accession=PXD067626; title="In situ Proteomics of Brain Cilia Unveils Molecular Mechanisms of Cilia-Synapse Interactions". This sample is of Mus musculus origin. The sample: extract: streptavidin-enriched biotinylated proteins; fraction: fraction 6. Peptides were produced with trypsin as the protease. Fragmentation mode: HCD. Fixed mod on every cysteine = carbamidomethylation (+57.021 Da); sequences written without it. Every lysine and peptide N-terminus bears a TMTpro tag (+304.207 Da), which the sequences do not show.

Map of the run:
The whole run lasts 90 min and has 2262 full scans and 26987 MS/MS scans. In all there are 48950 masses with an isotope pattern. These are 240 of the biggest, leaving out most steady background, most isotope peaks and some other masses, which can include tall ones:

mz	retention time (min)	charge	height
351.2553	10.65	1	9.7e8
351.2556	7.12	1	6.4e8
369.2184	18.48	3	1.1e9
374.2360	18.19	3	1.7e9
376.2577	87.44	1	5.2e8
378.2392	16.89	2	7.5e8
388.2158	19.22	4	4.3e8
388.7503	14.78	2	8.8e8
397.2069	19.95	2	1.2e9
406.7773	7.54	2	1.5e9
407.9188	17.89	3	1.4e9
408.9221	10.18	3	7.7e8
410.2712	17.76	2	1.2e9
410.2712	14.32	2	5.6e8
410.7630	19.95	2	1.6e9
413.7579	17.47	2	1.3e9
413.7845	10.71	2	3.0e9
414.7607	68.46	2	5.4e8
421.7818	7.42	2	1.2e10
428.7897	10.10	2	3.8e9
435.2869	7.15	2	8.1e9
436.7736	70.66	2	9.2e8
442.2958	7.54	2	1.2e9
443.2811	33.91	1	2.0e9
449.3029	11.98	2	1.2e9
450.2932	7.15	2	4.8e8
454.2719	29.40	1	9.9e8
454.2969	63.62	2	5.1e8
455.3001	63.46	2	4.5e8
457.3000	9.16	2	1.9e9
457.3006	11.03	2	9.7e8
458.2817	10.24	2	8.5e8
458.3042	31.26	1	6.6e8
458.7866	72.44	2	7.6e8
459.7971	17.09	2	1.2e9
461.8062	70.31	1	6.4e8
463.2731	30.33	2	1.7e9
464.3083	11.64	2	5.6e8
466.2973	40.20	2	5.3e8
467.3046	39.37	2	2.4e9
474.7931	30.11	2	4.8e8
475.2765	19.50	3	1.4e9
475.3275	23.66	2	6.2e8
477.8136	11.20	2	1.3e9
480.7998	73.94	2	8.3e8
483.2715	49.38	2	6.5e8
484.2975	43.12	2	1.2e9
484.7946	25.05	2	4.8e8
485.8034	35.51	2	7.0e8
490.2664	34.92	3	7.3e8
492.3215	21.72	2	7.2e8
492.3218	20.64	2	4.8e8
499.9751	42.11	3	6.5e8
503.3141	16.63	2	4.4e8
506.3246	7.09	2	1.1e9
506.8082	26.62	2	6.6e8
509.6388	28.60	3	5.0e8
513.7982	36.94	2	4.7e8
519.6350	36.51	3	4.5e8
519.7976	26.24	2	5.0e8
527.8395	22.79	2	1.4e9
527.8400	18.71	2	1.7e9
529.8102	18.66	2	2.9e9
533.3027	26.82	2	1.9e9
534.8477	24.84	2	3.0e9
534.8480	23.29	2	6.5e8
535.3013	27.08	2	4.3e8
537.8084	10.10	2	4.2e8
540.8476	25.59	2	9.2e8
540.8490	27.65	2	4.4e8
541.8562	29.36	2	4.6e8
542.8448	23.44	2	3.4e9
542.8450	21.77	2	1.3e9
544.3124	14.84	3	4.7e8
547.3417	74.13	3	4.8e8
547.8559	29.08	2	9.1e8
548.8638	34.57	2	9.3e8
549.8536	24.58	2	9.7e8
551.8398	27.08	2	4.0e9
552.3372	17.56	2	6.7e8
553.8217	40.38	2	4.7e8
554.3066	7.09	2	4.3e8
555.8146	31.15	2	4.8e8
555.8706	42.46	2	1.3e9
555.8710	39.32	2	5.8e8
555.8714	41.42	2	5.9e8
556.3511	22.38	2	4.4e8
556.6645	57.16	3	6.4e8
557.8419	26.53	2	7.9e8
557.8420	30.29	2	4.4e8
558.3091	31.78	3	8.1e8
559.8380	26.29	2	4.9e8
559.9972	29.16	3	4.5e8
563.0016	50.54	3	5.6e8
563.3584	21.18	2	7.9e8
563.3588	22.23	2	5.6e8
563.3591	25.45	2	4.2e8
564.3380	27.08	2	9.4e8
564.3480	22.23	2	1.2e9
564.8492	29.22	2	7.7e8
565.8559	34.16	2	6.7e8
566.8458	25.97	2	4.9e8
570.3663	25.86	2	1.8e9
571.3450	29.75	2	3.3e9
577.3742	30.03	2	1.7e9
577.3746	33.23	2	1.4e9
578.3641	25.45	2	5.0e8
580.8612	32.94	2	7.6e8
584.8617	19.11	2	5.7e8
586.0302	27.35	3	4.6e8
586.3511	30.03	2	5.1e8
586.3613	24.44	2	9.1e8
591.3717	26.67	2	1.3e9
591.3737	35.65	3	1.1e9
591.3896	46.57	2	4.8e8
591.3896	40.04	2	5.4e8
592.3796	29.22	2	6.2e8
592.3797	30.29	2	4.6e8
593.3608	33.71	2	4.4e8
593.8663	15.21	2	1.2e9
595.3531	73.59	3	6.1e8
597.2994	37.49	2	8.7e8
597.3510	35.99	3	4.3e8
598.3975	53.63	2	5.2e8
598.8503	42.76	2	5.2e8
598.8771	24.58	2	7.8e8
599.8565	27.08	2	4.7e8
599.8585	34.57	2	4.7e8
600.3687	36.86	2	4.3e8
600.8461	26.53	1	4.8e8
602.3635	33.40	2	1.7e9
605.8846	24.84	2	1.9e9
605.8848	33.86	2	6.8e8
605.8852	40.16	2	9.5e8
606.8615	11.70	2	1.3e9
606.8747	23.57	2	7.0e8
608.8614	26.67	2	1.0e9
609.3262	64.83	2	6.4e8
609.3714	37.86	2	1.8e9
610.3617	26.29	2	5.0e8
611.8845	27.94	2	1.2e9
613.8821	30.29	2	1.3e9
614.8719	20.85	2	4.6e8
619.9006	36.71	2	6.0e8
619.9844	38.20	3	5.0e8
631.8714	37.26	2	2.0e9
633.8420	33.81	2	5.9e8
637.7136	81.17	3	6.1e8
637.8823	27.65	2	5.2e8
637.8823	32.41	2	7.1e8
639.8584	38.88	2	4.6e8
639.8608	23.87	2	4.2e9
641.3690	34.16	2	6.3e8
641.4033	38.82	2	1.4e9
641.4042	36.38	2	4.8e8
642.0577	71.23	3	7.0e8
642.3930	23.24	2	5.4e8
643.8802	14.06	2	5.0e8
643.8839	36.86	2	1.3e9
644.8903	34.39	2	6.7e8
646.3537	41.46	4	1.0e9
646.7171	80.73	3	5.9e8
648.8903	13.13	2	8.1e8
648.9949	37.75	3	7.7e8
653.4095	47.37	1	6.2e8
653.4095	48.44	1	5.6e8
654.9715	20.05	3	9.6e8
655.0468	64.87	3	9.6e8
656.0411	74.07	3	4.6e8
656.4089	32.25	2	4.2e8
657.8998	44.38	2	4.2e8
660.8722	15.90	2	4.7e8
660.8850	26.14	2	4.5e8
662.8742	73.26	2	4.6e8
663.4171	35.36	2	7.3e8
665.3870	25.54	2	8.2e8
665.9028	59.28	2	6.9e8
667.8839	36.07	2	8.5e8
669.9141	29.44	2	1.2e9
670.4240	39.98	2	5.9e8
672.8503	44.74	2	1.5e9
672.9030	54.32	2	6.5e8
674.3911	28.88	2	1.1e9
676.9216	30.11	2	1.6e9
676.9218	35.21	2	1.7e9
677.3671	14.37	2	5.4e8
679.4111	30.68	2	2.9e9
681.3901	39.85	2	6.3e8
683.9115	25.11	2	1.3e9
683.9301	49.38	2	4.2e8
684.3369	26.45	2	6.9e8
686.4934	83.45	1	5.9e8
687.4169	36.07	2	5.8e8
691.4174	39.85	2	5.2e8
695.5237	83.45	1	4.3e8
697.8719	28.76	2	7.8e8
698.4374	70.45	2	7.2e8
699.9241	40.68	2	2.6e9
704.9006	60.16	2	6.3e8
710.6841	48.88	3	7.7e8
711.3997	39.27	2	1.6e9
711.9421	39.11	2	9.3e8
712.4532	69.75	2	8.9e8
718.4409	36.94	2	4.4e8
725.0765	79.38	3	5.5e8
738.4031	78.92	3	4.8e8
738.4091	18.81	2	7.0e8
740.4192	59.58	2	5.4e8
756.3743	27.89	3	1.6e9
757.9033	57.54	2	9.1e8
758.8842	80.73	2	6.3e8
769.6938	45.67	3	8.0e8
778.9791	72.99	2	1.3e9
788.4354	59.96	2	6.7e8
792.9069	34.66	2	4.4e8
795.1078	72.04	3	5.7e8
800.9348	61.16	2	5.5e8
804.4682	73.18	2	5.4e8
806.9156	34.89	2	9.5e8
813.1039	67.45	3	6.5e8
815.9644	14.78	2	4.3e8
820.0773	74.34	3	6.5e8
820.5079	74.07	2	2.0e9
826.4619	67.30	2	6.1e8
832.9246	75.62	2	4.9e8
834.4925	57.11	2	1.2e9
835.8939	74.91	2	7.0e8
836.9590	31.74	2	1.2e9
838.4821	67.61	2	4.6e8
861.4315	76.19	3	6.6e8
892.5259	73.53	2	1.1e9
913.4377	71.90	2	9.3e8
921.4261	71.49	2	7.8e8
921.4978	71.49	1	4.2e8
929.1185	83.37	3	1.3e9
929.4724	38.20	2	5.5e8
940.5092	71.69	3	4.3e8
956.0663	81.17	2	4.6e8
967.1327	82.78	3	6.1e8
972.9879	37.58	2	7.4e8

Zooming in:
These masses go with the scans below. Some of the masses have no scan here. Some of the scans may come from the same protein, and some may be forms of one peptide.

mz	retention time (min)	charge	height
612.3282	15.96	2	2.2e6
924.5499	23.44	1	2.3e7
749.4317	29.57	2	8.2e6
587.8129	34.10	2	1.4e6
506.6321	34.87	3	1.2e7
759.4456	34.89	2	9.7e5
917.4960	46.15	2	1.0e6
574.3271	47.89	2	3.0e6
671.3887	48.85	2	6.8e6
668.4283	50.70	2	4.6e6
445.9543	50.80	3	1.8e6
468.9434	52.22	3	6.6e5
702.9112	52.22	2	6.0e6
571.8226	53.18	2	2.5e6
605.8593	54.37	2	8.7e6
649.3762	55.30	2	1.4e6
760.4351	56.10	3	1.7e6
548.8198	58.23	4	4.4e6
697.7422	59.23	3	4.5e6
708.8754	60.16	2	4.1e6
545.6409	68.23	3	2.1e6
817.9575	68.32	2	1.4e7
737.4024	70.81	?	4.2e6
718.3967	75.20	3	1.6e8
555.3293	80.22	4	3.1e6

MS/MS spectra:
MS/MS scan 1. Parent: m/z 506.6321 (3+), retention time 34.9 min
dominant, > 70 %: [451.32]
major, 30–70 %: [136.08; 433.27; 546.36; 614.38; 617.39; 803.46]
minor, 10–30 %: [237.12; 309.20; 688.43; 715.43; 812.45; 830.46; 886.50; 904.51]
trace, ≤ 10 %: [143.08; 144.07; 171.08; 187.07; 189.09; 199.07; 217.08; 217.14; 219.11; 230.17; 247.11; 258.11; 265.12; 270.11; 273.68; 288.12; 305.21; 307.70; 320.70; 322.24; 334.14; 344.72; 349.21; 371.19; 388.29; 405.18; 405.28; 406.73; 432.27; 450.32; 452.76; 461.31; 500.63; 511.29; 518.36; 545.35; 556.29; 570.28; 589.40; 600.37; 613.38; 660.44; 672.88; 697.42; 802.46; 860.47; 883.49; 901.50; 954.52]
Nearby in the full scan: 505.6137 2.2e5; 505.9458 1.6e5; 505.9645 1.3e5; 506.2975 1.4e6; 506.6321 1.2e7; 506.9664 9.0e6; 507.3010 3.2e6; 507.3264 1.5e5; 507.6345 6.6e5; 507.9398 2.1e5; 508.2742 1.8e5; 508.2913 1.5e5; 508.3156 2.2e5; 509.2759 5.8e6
Annotation:
ion	m/z
y1	451.32
y2	614.38
y2(2+)	307.70
y3	715.43
y4	830.46
y5	901.50
b1	433.27
b2	546.36
b3	617.39
b4	688.43
b5	803.46
b6	904.51
y3-H2O	697.42
y3-H2O(2+)	349.21
y4-H2O	812.45
y4-H2O(2+)	406.73
y5-H2O	883.49
y6-H2O	954.52
b3-NH3	600.37
b6-H2O	886.50
a1	405.28
a2	518.36
a3	589.40
a4	660.44
prec-H2O(3+)	500.63
int(AA)	143.08
int(AD)	187.07
int(DT-CO)	189.09
int(DT-H2O)	199.07
int(DT)	217.08
int(TY-CO)	237.12
int(TY-H2O)	247.11
int(AAD)	258.11
int(TY)	265.12
int(ADT-H2O)	270.11
int(ADT)	288.12
int(LAAD)	371.19
imm Y	136.08
intact tag	305.21
Call: QLAADTYK (secure, 99%)

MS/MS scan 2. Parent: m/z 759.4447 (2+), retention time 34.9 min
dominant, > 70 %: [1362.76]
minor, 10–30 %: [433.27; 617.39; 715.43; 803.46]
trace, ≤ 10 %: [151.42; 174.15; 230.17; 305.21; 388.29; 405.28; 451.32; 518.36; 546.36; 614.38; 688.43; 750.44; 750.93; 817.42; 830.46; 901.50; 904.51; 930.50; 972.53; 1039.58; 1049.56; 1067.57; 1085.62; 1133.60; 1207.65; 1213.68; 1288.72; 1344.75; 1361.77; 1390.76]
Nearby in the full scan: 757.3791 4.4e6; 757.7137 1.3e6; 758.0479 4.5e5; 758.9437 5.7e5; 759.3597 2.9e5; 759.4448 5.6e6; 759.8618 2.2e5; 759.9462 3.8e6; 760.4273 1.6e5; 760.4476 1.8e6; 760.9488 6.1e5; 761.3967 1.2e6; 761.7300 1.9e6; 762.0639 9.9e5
The same neutral mass as scan 1, at another charge and at about the same time. Recurring here: scan 1's b4, b5, b6, y1, y2, y3, y4 and y5.
Annotation:
ion	m/z
y1	451.32
y2	614.38
y3	715.43
y4	830.46
y5	901.50
y6	972.53
y7	1085.62
b1	433.27
b2	546.36
b3	617.39
b4	688.43
b5	803.46
b6	904.51
b7	1067.57
b7-H2O	1049.56
a1	405.28
a2	518.36
a7	1039.58
prec-H2O(2+)	750.44
prec-NH3(2+)	750.93
intact tag	305.21
Call: QLAADTYK (secure, 99%)

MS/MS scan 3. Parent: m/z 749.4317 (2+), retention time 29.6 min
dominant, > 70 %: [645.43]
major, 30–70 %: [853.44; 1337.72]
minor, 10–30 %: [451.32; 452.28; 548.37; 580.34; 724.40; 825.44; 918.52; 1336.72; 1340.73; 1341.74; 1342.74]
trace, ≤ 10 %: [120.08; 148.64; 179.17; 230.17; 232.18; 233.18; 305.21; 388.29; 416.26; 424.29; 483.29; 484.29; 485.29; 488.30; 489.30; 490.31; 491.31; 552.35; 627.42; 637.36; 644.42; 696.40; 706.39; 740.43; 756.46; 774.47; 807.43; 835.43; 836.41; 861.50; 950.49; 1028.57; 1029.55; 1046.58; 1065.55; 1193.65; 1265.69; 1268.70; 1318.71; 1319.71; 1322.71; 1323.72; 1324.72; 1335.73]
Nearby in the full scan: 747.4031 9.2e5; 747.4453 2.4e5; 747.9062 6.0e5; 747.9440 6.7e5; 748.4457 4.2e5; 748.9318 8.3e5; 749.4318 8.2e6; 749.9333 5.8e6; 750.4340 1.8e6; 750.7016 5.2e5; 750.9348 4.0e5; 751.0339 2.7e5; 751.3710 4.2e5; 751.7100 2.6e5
Annotation:
ion	m/z
y1	451.32
y2	548.37
y3	645.43
y4	774.47
y5	861.50
y6	918.52
y7	1046.58
b1	452.28
b2	580.34
b3	637.36
b4	724.40
b5	853.44
b6	950.49
y3-H2O	627.42
y4-H2O	756.46
y7-H2O	1028.57
y7-NH3	1029.55
b4-H2O	706.39
b5-H2O	835.43
b5-NH3	836.41
a1	424.29
a2	552.35
a4	696.40
a5	825.44
prec-H2O(2+)	740.43
imm F	120.08
intact tag	305.21
Call: FQGSEPPK (secure, 99%)

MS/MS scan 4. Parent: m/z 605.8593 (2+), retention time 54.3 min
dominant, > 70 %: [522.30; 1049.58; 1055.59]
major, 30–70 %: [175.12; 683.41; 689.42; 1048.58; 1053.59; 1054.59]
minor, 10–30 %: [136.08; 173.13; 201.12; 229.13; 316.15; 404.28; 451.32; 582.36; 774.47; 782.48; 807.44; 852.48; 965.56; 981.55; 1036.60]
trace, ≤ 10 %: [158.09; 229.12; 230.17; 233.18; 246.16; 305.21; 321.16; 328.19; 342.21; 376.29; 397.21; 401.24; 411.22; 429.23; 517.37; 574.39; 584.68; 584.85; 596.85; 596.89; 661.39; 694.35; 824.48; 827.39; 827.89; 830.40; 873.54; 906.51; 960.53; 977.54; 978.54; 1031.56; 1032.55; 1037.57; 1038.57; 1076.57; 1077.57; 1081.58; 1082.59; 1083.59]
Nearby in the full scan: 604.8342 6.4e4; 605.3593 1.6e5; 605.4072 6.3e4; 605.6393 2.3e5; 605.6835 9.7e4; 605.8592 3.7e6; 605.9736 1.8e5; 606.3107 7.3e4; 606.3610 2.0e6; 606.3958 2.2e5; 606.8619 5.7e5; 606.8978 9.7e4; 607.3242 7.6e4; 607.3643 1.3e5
Annotation:
ion	m/z
y1	175.12
y2	246.16
y4	522.30
y6	694.35
y7	807.44
b1	404.28
b2	517.37
b3	574.39
b4	689.42
b5	852.48
b6	965.56
b7	1036.60
y1-NH3	158.09
y2-NH3	229.13
y3-NH3	342.21
a1	376.29
a5	824.48
prec-H2O(2+)	596.85
imm Y	136.08
intact tag	305.21
Call: VIGDYLAR (secure, 99%)

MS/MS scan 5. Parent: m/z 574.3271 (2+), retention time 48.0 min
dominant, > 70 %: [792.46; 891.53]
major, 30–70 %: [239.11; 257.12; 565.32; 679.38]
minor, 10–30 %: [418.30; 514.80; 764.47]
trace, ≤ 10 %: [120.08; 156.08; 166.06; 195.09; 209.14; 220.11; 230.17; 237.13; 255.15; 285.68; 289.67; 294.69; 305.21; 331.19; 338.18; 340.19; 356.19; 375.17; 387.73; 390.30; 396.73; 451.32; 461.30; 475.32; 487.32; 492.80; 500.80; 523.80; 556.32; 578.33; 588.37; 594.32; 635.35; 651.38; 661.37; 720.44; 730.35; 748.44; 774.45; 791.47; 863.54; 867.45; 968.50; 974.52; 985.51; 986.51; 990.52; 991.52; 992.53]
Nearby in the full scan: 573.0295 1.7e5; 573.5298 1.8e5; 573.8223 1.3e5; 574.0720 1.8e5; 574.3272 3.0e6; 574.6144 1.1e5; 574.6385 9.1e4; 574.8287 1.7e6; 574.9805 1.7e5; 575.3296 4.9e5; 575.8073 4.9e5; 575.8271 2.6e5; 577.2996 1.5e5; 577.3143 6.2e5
Annotation:
ion	m/z
y2	257.12
y3	356.19
y6	730.35
b1	418.30
b2	578.33
b3	679.38
b4	792.46
b5	891.53
b6(2+)	514.80
y2-H2O	239.11
y3-H2O	338.18
b3-H2O	661.37
b4-H2O	774.45
a1	390.30
a3	651.38
a4	764.47
a5	863.54
prec-H2O(2+)	565.32
int(VH-CO)	209.14
int(VH)	237.13
int(CTL)	375.17
intact tag	305.21
Call: ICTLVHT (secure, 99%)

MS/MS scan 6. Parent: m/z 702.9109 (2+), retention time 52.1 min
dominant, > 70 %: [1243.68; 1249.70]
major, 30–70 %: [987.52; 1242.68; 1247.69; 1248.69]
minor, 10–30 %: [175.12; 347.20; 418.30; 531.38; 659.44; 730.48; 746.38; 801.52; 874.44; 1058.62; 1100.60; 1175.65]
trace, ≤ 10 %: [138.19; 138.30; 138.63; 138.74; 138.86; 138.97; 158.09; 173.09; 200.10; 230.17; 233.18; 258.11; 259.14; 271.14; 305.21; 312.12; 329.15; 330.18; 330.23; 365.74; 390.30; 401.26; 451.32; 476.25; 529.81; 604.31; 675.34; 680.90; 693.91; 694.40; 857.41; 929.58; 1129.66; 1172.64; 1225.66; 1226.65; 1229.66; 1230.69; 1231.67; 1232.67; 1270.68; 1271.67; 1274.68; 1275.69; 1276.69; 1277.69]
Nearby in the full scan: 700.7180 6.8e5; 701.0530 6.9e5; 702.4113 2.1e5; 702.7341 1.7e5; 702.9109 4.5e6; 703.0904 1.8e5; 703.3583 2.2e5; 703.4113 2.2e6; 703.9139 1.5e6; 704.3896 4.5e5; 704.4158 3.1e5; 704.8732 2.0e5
Annotation:
ion	m/z
y1	175.12
y3	347.20
y4	476.25
y5	604.31
y6	675.34
y7	746.38
y8	874.44
y9	987.52
b1	418.30
b2	531.38
b3	659.44
b4	730.48
b5	801.52
b6	929.58
b7	1058.62
b8	1129.66
y1-NH3	158.09
y2-NH3	259.14
y3-NH3	330.18
y8-NH3	857.41
a1	390.30
prec-H2O(2+)	693.91
prec-NH3(2+)	694.40
int(QAA)	271.14
int(AQE)	329.15
intact tag	305.21
Call: LLQAAQEATR (secure, 99%)

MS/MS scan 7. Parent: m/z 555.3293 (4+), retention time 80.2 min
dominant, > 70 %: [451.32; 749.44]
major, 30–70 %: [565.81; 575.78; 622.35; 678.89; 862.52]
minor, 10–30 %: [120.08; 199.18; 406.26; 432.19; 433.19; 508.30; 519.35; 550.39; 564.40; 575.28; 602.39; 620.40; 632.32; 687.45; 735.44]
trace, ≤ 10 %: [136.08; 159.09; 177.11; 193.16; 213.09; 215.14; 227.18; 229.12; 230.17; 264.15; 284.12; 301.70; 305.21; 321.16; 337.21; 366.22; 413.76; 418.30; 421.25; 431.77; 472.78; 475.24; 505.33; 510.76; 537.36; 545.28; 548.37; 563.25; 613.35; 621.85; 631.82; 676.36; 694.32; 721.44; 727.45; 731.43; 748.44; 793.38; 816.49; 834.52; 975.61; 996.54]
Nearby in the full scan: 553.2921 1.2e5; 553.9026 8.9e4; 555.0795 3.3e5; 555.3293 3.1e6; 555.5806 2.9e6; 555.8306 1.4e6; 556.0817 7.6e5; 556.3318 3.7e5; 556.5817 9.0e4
Annotation:
ion	m/z
y1	451.32
y2	550.39
y3	687.45
y4	816.49
y5(2+)	472.78
y6(2+)	508.30
y7(2+)	565.81
y8(2+)	622.35
y9(2+)	678.89
y10(2+)	735.44
b1	406.26
b2	519.35
b3	620.40
b4	749.44
b5	862.52
b6	975.61
y8-H2O(2+)	613.35
b3-H2O	602.39
b4-H2O	731.43
a4	721.44
a5	834.52
int(LI-CO)	199.18
int(LT)	215.14
int(LI)	227.18
int(LD)	229.12
intact tag	305.21
Call: TLTELILDAQEHVK (secure, 99%)

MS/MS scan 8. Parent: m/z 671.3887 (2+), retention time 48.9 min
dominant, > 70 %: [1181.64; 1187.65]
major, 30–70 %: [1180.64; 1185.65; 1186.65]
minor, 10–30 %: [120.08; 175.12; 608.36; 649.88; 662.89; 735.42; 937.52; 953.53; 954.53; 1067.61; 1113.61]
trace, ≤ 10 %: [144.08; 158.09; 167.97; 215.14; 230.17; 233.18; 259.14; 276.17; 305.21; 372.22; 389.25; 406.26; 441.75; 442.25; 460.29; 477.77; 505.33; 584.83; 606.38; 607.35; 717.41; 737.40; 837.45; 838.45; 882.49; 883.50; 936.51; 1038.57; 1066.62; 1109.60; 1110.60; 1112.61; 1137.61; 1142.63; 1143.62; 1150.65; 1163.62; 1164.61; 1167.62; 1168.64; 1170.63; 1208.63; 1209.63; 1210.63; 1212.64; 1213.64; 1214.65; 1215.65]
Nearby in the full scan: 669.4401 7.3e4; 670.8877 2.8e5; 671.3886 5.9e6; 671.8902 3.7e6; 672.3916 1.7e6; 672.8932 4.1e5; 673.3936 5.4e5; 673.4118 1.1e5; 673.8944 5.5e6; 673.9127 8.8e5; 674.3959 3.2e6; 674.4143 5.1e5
Annotation:
ion	m/z
y1	175.12
y2	276.17
y3	389.25
y4	460.29
y5	607.35
y7	837.45
y8	936.51
b1	406.26
b2	505.33
b3	606.38
b4	735.42
b5	882.49
b6	953.53
b7	1066.62
y1-NH3	158.09
y2-NH3	259.14
y3-NH3	372.22
b4-H2O	717.41
imm F	120.08
intact tag	305.21
Call: TVTEFAITR (secure, 99%)

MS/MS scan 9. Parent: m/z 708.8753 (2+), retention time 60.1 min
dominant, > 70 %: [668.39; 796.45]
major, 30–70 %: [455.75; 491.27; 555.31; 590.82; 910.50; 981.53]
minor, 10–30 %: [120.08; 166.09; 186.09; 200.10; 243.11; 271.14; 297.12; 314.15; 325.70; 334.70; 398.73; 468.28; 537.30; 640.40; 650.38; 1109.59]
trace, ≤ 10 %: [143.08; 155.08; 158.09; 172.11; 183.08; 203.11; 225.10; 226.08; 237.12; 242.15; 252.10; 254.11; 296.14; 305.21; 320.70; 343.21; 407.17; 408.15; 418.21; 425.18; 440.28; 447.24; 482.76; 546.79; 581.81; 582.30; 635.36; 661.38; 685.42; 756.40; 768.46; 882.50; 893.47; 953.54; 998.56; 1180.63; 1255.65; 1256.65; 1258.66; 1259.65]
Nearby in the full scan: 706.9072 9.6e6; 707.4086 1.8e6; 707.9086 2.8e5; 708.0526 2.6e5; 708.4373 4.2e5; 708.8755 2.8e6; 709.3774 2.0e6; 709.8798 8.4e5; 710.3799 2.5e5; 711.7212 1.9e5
Annotation:
ion	m/z
y1	166.09
y2	237.12
b1	468.28
b2	555.31
b3	668.39
b4	796.45
b5	910.50
b6	981.53
b7	1109.59
b8	1180.63
y4-H2O	418.21
b2-H2O	537.30
b3-H2O	650.38
b5-NH3	893.47
a1	440.28
a3	640.40
a4	768.46
a5	882.50
a6	953.54
int(AA)	143.08
int(NA-CO)	158.09
int(AQ-CO)	172.11
int(NA)	186.09
int(AQ)	200.10
int(IQ)	242.15
int(QN)	243.11
int(AQA)	271.14
int(QNA)	314.15
imm F	120.08
intact tag	305.21
Call: YSIQNAQAAF (secure, 99%)

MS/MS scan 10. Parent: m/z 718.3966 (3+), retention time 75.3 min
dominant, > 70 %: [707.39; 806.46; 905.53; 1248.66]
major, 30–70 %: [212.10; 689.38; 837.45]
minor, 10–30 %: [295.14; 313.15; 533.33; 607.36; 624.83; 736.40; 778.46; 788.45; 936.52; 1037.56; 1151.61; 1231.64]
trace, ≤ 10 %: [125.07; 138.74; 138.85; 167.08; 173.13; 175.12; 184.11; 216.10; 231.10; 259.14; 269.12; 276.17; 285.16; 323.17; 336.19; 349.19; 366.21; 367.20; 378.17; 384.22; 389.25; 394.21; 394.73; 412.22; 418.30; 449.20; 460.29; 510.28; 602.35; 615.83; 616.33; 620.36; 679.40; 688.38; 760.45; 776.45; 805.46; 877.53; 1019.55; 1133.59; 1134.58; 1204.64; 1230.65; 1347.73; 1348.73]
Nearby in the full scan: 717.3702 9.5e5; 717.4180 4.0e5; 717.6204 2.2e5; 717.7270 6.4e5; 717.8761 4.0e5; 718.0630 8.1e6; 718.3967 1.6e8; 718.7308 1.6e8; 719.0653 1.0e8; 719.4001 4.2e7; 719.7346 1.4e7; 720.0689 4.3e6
Relative to scan 8, this peptide measures about 811.41 Da heavier. The peaks in common include scan 8's y1, y2, y3, y4, y5, y7 and y8.
Annotation:
ion	m/z
y1	175.12
y2	276.17
y3	389.25
y4	460.29
y5	607.36
y6	736.40
y7	837.45
y8	936.52
y9	1037.56
y10	1151.61
y11	1248.66
y11(2+)	624.83
y12	1347.73
b1	418.30
b2	533.33
b3	620.36
b4	707.39
b5	806.46
b6	905.53
y2-NH3	259.14
y9-H2O	1019.55
y9-H2O(2+)	510.28
y10-H2O	1133.59
y10-NH3	1134.58
y11-H2O	1230.65
y11-NH3	1231.64
y11-H2O(2+)	615.83
b3-H2O	602.35
b4-H2O	689.38
b5-H2O	788.45
a4	679.40
a5	778.46
a6	877.53
int(PN-CO)	184.11
int(PN)	212.10
int(NT)	216.10
int(TE)	231.10
int(PNT-H2O)	295.14
int(PNT)	313.15
int(TEF)	378.17
int(VPNT)	412.22
int(TEFA)	449.20
y11-H2O(2+) iso1	616.33
y12 iso1	1348.73
Call: LDSSVVPNTVTEFAITR (secure, 99%)

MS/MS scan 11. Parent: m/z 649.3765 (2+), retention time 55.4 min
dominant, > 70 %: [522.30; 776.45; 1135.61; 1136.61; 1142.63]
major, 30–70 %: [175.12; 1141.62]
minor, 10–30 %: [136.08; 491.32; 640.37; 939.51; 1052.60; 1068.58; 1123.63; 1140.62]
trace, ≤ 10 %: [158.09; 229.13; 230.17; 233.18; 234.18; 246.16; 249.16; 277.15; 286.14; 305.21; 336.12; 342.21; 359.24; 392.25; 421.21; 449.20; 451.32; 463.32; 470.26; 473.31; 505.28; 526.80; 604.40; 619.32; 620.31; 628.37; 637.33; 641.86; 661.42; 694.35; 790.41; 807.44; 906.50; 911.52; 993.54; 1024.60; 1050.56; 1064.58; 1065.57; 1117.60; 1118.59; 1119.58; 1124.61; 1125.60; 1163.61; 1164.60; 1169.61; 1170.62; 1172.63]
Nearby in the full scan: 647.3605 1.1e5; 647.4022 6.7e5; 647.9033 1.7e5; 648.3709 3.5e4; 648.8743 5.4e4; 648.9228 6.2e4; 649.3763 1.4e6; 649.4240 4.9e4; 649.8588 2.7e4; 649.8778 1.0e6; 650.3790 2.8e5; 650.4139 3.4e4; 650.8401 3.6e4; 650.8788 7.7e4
Compared with scan 4, the neutral mass is about 87.03 Da heavier. Recurring here: scan 4's y1, y2, y4, y6 and y7. Shifted by that mass: that scan's b1 to 491.32 (b2 here), b2 to 604.40 (b3 here), b3 to 661.42 (b4 here), b4 to 776.45 (b5 here), b5 to 939.51 (b6 here).
Annotation:
ion	m/z
y1	175.12
y2	246.16
y3	359.24
y4	522.30
y5	637.33
y6	694.35
y7	807.44
y8	906.50
b1	392.25
b2	491.32
b3	604.40
b4	661.42
b5	776.45
b6	939.51
b7	1052.60
b8	1123.63
y1-NH3	158.09
y2-NH3	229.13
y3-NH3	342.21
y4-NH3	505.28
y5-H2O	619.32
y5-NH3	620.31
y7-NH3	790.41
b2-H2O	473.31
a2	463.32
a6	911.52
a7	1024.60
prec-H2O(2+)	640.37
int(YL-CO)	249.16
int(YL)	277.15
int(IGD)	286.14
int(GDY)	336.12
int(IGDY)	449.20
imm Y	136.08
intact tag	305.21
Call: SVIGDYLAR (secure, 99%)

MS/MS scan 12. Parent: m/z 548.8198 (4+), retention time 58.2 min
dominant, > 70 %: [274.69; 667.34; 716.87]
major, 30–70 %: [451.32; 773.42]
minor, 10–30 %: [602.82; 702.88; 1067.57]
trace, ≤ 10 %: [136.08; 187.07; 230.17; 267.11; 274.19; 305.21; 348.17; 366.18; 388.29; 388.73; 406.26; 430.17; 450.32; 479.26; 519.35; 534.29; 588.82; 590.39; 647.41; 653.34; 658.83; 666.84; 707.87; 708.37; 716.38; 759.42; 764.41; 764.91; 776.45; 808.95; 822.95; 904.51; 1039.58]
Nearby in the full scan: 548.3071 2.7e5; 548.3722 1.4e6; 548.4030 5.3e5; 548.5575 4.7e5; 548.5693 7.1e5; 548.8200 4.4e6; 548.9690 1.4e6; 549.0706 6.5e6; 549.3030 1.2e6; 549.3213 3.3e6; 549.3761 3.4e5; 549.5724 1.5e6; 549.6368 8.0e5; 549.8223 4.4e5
Annotation:
ion	m/z
y1	451.32
y2(2+)	274.69
b1	406.26
b2	519.35
b3	590.39
b4	647.41
b5	776.45
b6	904.51
b7	1067.57
b8(2+)	602.82
b9(2+)	667.34
b10(2+)	716.87
b11(2+)	773.42
b12(2+)	822.95
b9-NH3(2+)	658.83
b10-H2O(2+)	707.87
b11-H2O(2+)	764.41
b11-NH3(2+)	764.91
a7	1039.58
int(GE)	187.07
int(HE)	267.11
int(HEV-H2O)	348.17
int(HEV)	366.18
int(YHE)	430.17
int(HEVL)	479.26
imm Y	136.08
intact tag	305.21
b10-H2O(2+) iso1	708.37
Call: TLAGEQYHEVLVPK (secure, 99%)

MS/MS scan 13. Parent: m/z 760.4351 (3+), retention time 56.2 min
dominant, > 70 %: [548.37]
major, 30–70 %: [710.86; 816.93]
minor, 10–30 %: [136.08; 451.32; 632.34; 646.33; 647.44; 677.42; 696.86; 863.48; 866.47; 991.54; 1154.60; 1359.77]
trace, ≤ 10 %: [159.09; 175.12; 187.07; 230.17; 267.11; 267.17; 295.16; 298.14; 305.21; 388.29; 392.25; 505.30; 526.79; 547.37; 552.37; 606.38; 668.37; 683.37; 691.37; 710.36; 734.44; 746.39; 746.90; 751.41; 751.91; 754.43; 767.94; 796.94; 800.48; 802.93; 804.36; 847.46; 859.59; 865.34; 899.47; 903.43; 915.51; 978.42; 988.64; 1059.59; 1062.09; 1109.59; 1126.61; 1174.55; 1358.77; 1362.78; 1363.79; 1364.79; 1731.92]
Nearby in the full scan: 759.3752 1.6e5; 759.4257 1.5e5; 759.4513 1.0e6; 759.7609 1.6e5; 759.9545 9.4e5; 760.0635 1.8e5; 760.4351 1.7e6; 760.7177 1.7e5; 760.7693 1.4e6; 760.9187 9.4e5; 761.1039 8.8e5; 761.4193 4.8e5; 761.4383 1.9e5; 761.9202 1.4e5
Against scan 12, the neutral mass is about 87.03 Da heavier. The peaks in common include scan 12's y1. Moved by the same mass: scan 12's b2 to 606.38 (b3 here), b3 to 677.42 (b4 here), b4 to 734.44 (b5 here), b5 to 863.48 (b6 here), b6 to 991.54 (b7 here).
Annotation:
ion	m/z
y1	451.32
y2	548.37
y3	647.44
y5	859.59
y6	988.64
b1	392.25
b3	606.38
b4	677.42
b5	734.44
b6	863.48
b7	991.54
b8	1154.60
b9(2+)	646.33
b10(2+)	710.86
b12(2+)	816.93
b13	1731.92
b13(2+)	866.47
a8	1126.61
prec-H2O(3+)	754.43
int(GE)	187.07
int(HE)	267.11
imm Y	136.08
intact tag	305.21
Call: STLAGEQYHEVLVPK (secure, 99%)

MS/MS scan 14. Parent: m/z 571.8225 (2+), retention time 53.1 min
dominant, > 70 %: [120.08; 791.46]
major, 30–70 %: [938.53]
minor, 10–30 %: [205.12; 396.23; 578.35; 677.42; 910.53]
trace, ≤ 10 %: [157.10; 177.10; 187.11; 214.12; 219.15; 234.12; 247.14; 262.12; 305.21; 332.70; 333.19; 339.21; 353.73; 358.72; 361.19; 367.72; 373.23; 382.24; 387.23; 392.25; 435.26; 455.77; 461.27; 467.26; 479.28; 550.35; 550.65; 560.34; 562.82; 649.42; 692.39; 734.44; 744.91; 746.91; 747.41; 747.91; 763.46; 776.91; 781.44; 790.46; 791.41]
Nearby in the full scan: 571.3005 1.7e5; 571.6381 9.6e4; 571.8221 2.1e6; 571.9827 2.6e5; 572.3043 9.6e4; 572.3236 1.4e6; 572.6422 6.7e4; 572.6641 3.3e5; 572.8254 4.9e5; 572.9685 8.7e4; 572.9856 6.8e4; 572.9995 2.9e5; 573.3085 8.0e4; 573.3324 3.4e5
Annotation:
ion	m/z
y2	205.12
b1	392.25
b2	479.28
b3	578.35
b4	677.42
b5	734.44
b6	791.46
b7	938.53
y2-H2O	187.11
b2-H2O	461.27
b3-H2O	560.34
a3	550.35
a4	649.42
a6	763.46
a7	910.53
prec-H2O(2+)	562.82
int(VG)	157.10
int(VGG)	214.12
int(FV-CO)	219.15
int(FV)	247.14
int(GGF)	262.12
int(VGGF)	361.19
imm F	120.08
intact tag	305.21
Call: SSVVGGFVS (secure, 99%)

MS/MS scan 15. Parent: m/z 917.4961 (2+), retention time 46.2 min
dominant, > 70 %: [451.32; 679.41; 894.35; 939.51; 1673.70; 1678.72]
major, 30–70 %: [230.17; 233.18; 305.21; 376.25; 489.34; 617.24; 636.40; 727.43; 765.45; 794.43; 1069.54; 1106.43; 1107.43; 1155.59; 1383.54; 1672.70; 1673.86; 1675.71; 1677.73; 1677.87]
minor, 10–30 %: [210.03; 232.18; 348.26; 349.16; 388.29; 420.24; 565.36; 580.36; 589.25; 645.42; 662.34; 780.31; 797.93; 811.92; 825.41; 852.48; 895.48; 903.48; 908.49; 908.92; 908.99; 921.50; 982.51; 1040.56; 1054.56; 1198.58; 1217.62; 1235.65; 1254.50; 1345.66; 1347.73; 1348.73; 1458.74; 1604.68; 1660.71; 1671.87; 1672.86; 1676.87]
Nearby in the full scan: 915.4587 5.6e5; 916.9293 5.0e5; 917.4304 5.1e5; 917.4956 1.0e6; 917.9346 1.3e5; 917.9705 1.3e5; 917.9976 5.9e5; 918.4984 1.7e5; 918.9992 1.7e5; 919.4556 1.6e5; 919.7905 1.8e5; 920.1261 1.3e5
Annotation:
ion	m/z
y1	451.32
y2	565.36
y3	679.41
y4	794.43
y5	895.48
y6	982.51
y7	1069.54
y8	1198.58
y9	1345.66
y10	1458.74
b1	376.25
b2	489.34
b3	636.40
b4	765.45
b5	852.48
b6	939.51
b7	1040.56
b8	1155.59
b6-H2O	921.50
a1	348.26
prec-H2O(2+)	908.49
prec-NH3(2+)	908.99
intact tag	305.21
Call: ALFESSTN(+0.98)NNK (secure, 99%)

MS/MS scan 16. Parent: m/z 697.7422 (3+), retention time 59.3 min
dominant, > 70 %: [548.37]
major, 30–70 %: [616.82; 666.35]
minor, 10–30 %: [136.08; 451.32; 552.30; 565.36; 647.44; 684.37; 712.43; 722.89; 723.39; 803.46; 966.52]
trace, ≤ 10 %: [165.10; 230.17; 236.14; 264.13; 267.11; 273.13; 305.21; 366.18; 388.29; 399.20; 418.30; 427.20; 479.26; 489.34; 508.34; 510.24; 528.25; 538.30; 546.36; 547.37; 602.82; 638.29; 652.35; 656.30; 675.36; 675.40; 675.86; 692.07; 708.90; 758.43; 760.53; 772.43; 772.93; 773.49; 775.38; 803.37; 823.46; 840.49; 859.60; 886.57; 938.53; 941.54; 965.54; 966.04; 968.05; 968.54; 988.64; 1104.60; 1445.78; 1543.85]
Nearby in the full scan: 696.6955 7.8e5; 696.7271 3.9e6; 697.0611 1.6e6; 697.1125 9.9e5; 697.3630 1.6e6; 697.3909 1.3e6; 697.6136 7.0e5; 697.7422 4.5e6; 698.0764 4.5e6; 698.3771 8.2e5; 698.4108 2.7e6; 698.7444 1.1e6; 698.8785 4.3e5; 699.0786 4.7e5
Against scan 12, the neutral mass is about 101.05 Da lighter. Shared peaks include scan 12's y1. Moved by the same mass: scan 12's b2 to 418.30 (b1 here), b3 to 489.34 (b2 here), b4 to 546.36 (b3 here), b5 to 675.40 (b4 here), b6 to 803.46 (b5 here).
Annotation:
ion	m/z
y1	451.32
y2	548.37
y3	647.44
y4	760.53
y5	859.60
y6	988.64
b1	418.30
b2	489.34
b3	546.36
b4	675.40
b5	803.46
b6	966.52
b7(2+)	552.30
b8(2+)	616.82
b9(2+)	666.35
b10(2+)	722.89
b11	1543.85
b11(2+)	772.43
a6	938.53
prec-NH3(3+)	692.07
int(HE)	267.11
int(HEV)	366.18
int(HEVL)	479.26
imm Y	136.08
intact tag	305.21
b10(2+) iso1	723.39
b11(2+) iso1	772.93
Call: LAGEQYHEVLVPK (secure, 99%)

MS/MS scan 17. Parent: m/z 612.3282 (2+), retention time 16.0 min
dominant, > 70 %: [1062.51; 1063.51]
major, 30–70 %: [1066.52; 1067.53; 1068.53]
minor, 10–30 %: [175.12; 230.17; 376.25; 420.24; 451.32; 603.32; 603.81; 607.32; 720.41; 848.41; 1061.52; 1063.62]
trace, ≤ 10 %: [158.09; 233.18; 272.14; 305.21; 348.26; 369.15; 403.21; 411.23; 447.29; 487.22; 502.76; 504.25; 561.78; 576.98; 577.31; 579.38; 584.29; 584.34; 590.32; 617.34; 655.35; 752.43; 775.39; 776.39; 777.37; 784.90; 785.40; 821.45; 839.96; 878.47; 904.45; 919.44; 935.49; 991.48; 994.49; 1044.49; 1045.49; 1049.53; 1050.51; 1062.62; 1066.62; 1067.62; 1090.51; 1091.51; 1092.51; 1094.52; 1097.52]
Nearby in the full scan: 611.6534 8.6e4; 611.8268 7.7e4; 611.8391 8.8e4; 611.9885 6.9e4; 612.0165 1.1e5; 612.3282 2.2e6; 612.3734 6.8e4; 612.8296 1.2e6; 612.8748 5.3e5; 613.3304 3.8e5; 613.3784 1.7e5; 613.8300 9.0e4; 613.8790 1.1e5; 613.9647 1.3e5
Annotation:
ion	m/z
y1	175.12
y4	403.21
y5	504.25
y6	617.34
y7	777.37
y8	848.41
b1	376.25
b2	447.29
b3	607.32
b4	720.41
b5	821.45
b6	878.47
b7	935.49
b8	1049.53
y1-NH3	158.09
y2-NH3	272.14
y5-NH3	487.22
a1	348.26
prec-H2O(2+)	603.32
prec-NH3(2+)	603.81
intact tag	305.21
Call: AACITGGNR (secure, 99%)

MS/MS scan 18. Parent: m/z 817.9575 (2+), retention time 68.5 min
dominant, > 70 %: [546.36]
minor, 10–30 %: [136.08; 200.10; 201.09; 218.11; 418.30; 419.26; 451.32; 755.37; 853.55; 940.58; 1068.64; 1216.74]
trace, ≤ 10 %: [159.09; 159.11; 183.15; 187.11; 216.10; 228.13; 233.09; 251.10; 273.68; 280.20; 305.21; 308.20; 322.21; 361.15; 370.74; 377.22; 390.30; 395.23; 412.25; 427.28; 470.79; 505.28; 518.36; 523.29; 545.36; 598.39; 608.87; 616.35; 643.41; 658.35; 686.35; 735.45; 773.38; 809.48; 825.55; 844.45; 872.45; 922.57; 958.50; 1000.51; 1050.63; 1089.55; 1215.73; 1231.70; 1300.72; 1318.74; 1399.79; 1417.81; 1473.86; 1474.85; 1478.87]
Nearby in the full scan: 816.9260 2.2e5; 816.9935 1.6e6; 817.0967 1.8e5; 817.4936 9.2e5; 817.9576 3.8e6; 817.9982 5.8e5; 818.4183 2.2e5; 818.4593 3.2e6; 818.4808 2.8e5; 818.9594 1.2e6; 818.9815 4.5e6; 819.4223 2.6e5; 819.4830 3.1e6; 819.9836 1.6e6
Annotation:
ion	m/z
y2	218.11
y10	1089.55
b1	418.30
b2	546.36
b3	643.41
b5	853.55
b6	940.58
b7	1068.64
b8	1231.70
b9	1318.74
b10	1417.81
y2-H2O	200.10
y2-NH3	201.09
b6-H2O	922.57
b7-H2O	1050.63
b9-H2O	1300.72
b10-H2O	1399.79
a1	390.30
a2	518.36
a5	825.55
int(SV-CO)	159.11
int(SV)	187.11
int(SQ)	216.10
int(VQ)	228.13
int(YS-H2O)	233.09
int(YS)	251.10
int(PPL)	308.20
int(PPLS)	395.23
int(PPLSQ)	523.29
int(PPLSQY)	686.35
imm Y	136.08
intact tag	305.21
Call: LQPPLSQYSVQA (secure, 99%)

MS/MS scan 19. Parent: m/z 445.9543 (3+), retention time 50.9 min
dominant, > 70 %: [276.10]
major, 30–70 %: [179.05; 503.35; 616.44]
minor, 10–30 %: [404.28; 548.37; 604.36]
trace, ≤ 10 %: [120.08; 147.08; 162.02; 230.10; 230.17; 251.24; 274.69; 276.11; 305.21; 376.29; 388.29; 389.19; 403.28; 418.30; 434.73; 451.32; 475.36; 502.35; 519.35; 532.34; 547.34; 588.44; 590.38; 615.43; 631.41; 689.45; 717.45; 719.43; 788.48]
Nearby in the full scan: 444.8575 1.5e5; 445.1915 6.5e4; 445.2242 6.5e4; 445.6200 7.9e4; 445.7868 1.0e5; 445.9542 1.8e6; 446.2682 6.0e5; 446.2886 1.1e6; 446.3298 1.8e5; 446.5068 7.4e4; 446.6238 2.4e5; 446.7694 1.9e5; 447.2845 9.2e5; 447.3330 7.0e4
Annotation:
ion	m/z
y1	451.32
y2	548.37
y2(2+)	274.69
b1	418.30
b2	547.34
b3	604.36
b4	717.45
b5	788.48
a2	519.35
a4	689.45
intact tag	305.21
Call: IEGLAPK (probable, 90%)

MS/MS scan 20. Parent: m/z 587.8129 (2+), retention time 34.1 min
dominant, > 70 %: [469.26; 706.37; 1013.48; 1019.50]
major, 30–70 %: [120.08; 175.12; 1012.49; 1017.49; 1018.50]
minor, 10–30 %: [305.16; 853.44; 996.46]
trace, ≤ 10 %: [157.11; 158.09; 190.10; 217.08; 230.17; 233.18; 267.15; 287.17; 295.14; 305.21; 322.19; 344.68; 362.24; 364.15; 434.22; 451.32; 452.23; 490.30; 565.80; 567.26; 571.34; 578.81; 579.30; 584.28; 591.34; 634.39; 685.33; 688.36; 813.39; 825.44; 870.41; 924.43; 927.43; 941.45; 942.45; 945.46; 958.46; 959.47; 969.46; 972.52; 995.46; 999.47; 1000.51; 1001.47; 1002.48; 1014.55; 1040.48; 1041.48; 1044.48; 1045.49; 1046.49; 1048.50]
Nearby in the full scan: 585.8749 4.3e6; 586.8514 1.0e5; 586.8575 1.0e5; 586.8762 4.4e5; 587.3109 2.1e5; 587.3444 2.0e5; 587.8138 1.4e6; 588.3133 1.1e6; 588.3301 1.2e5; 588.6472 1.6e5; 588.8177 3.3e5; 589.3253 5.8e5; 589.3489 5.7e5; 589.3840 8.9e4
Annotation:
ion	m/z
y1	175.12
y2	322.19
y3	469.26
y4	584.28
y5	685.33
y6	813.39
b1	362.24
b2	490.30
b3	591.34
b4	706.37
b5	853.44
b6	1000.51
y1-H2O	157.11
y1-NH3	158.09
y2-NH3	305.16
y3-NH3	452.23
y4-NH3	567.26
b4-H2O	688.36
a5	825.44
a6	972.52
prec-H2O(2+)	578.81
prec-NH3(2+)	579.30
int(TD)	217.08
int(FF-CO)	267.15
int(FF)	295.14
int(TDF)	364.15
imm F	120.08
intact tag	305.21
Call: GQTDFFR (secure, 99%)

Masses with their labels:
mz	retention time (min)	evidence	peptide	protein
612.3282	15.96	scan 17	AACITGGNR	Adk
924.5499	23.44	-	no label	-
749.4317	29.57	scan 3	FQGSEPPK	Gabbr2
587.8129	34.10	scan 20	GQTDFFR	Tnr
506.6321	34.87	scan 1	QLAADTYK	Gh1
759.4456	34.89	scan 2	QLAADTYK	Gh1
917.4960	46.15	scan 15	ALFESSTN(+0.98)NNK	Myo6
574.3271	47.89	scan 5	ICTLVHT	Tnr
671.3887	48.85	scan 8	TVTEFAITR	Tnr
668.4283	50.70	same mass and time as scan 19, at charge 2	IEGLAPK	Tomm5 (or a close relative)
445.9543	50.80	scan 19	IEGLAPK	Tomm5 (or a close relative)
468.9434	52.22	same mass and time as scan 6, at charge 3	LLQAAQEATR	Tnr
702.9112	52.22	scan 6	LLQAAQEATR	Tnr
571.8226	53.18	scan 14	SSVVGGFVS	Myo6
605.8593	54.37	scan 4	VIGDYLAR	Ubtf
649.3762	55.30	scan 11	SVIGDYLAR	Ubtf
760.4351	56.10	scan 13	STLAGEQYHEVLVPK	Tnr
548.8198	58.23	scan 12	TLAGEQYHEVLVPK	Tnr
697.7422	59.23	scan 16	LAGEQYHEVLVPK	Tnr
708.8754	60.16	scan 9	YSIQNAQAAF	Gh1
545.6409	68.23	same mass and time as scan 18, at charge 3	LQPPLSQYSVQA	Tnr
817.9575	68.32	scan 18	LQPPLSQYSVQA	Tnr
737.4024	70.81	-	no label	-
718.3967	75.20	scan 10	LDSSVVPNTVTEFAITR	Tnr
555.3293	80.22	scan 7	TLTELILDAQEHVK	Ubtf

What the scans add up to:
- Scans 1, 2 and 9: 2 peptides of Somatotropin (Gh1, P06880). These scans cover residues 48-55 and 68-77 of its 216 residues.
- Scans 4, 7 and 11: 3 peptides of Nucleolar transcription factor 1 (Ubtf, P25976). These scans cover residues 84-97 and 495-503 of its 765 residues.
- Scans 5, 6, 8, 10, 12, 13, 16, 18 and 20: 9 peptides of Tenascin-R (Tnr, Q8BYI9). These scans cover residues 552-563, 629-643, 906-922, 945-951, 1108-1117 and 1186-1192 of its 1358 residues.
- Scans 14 and 15: 2 peptides of Unconventional myosin-VI (Myo6, Q64331). These scans cover residues 218-226 and 619-629 of its 1262 residues.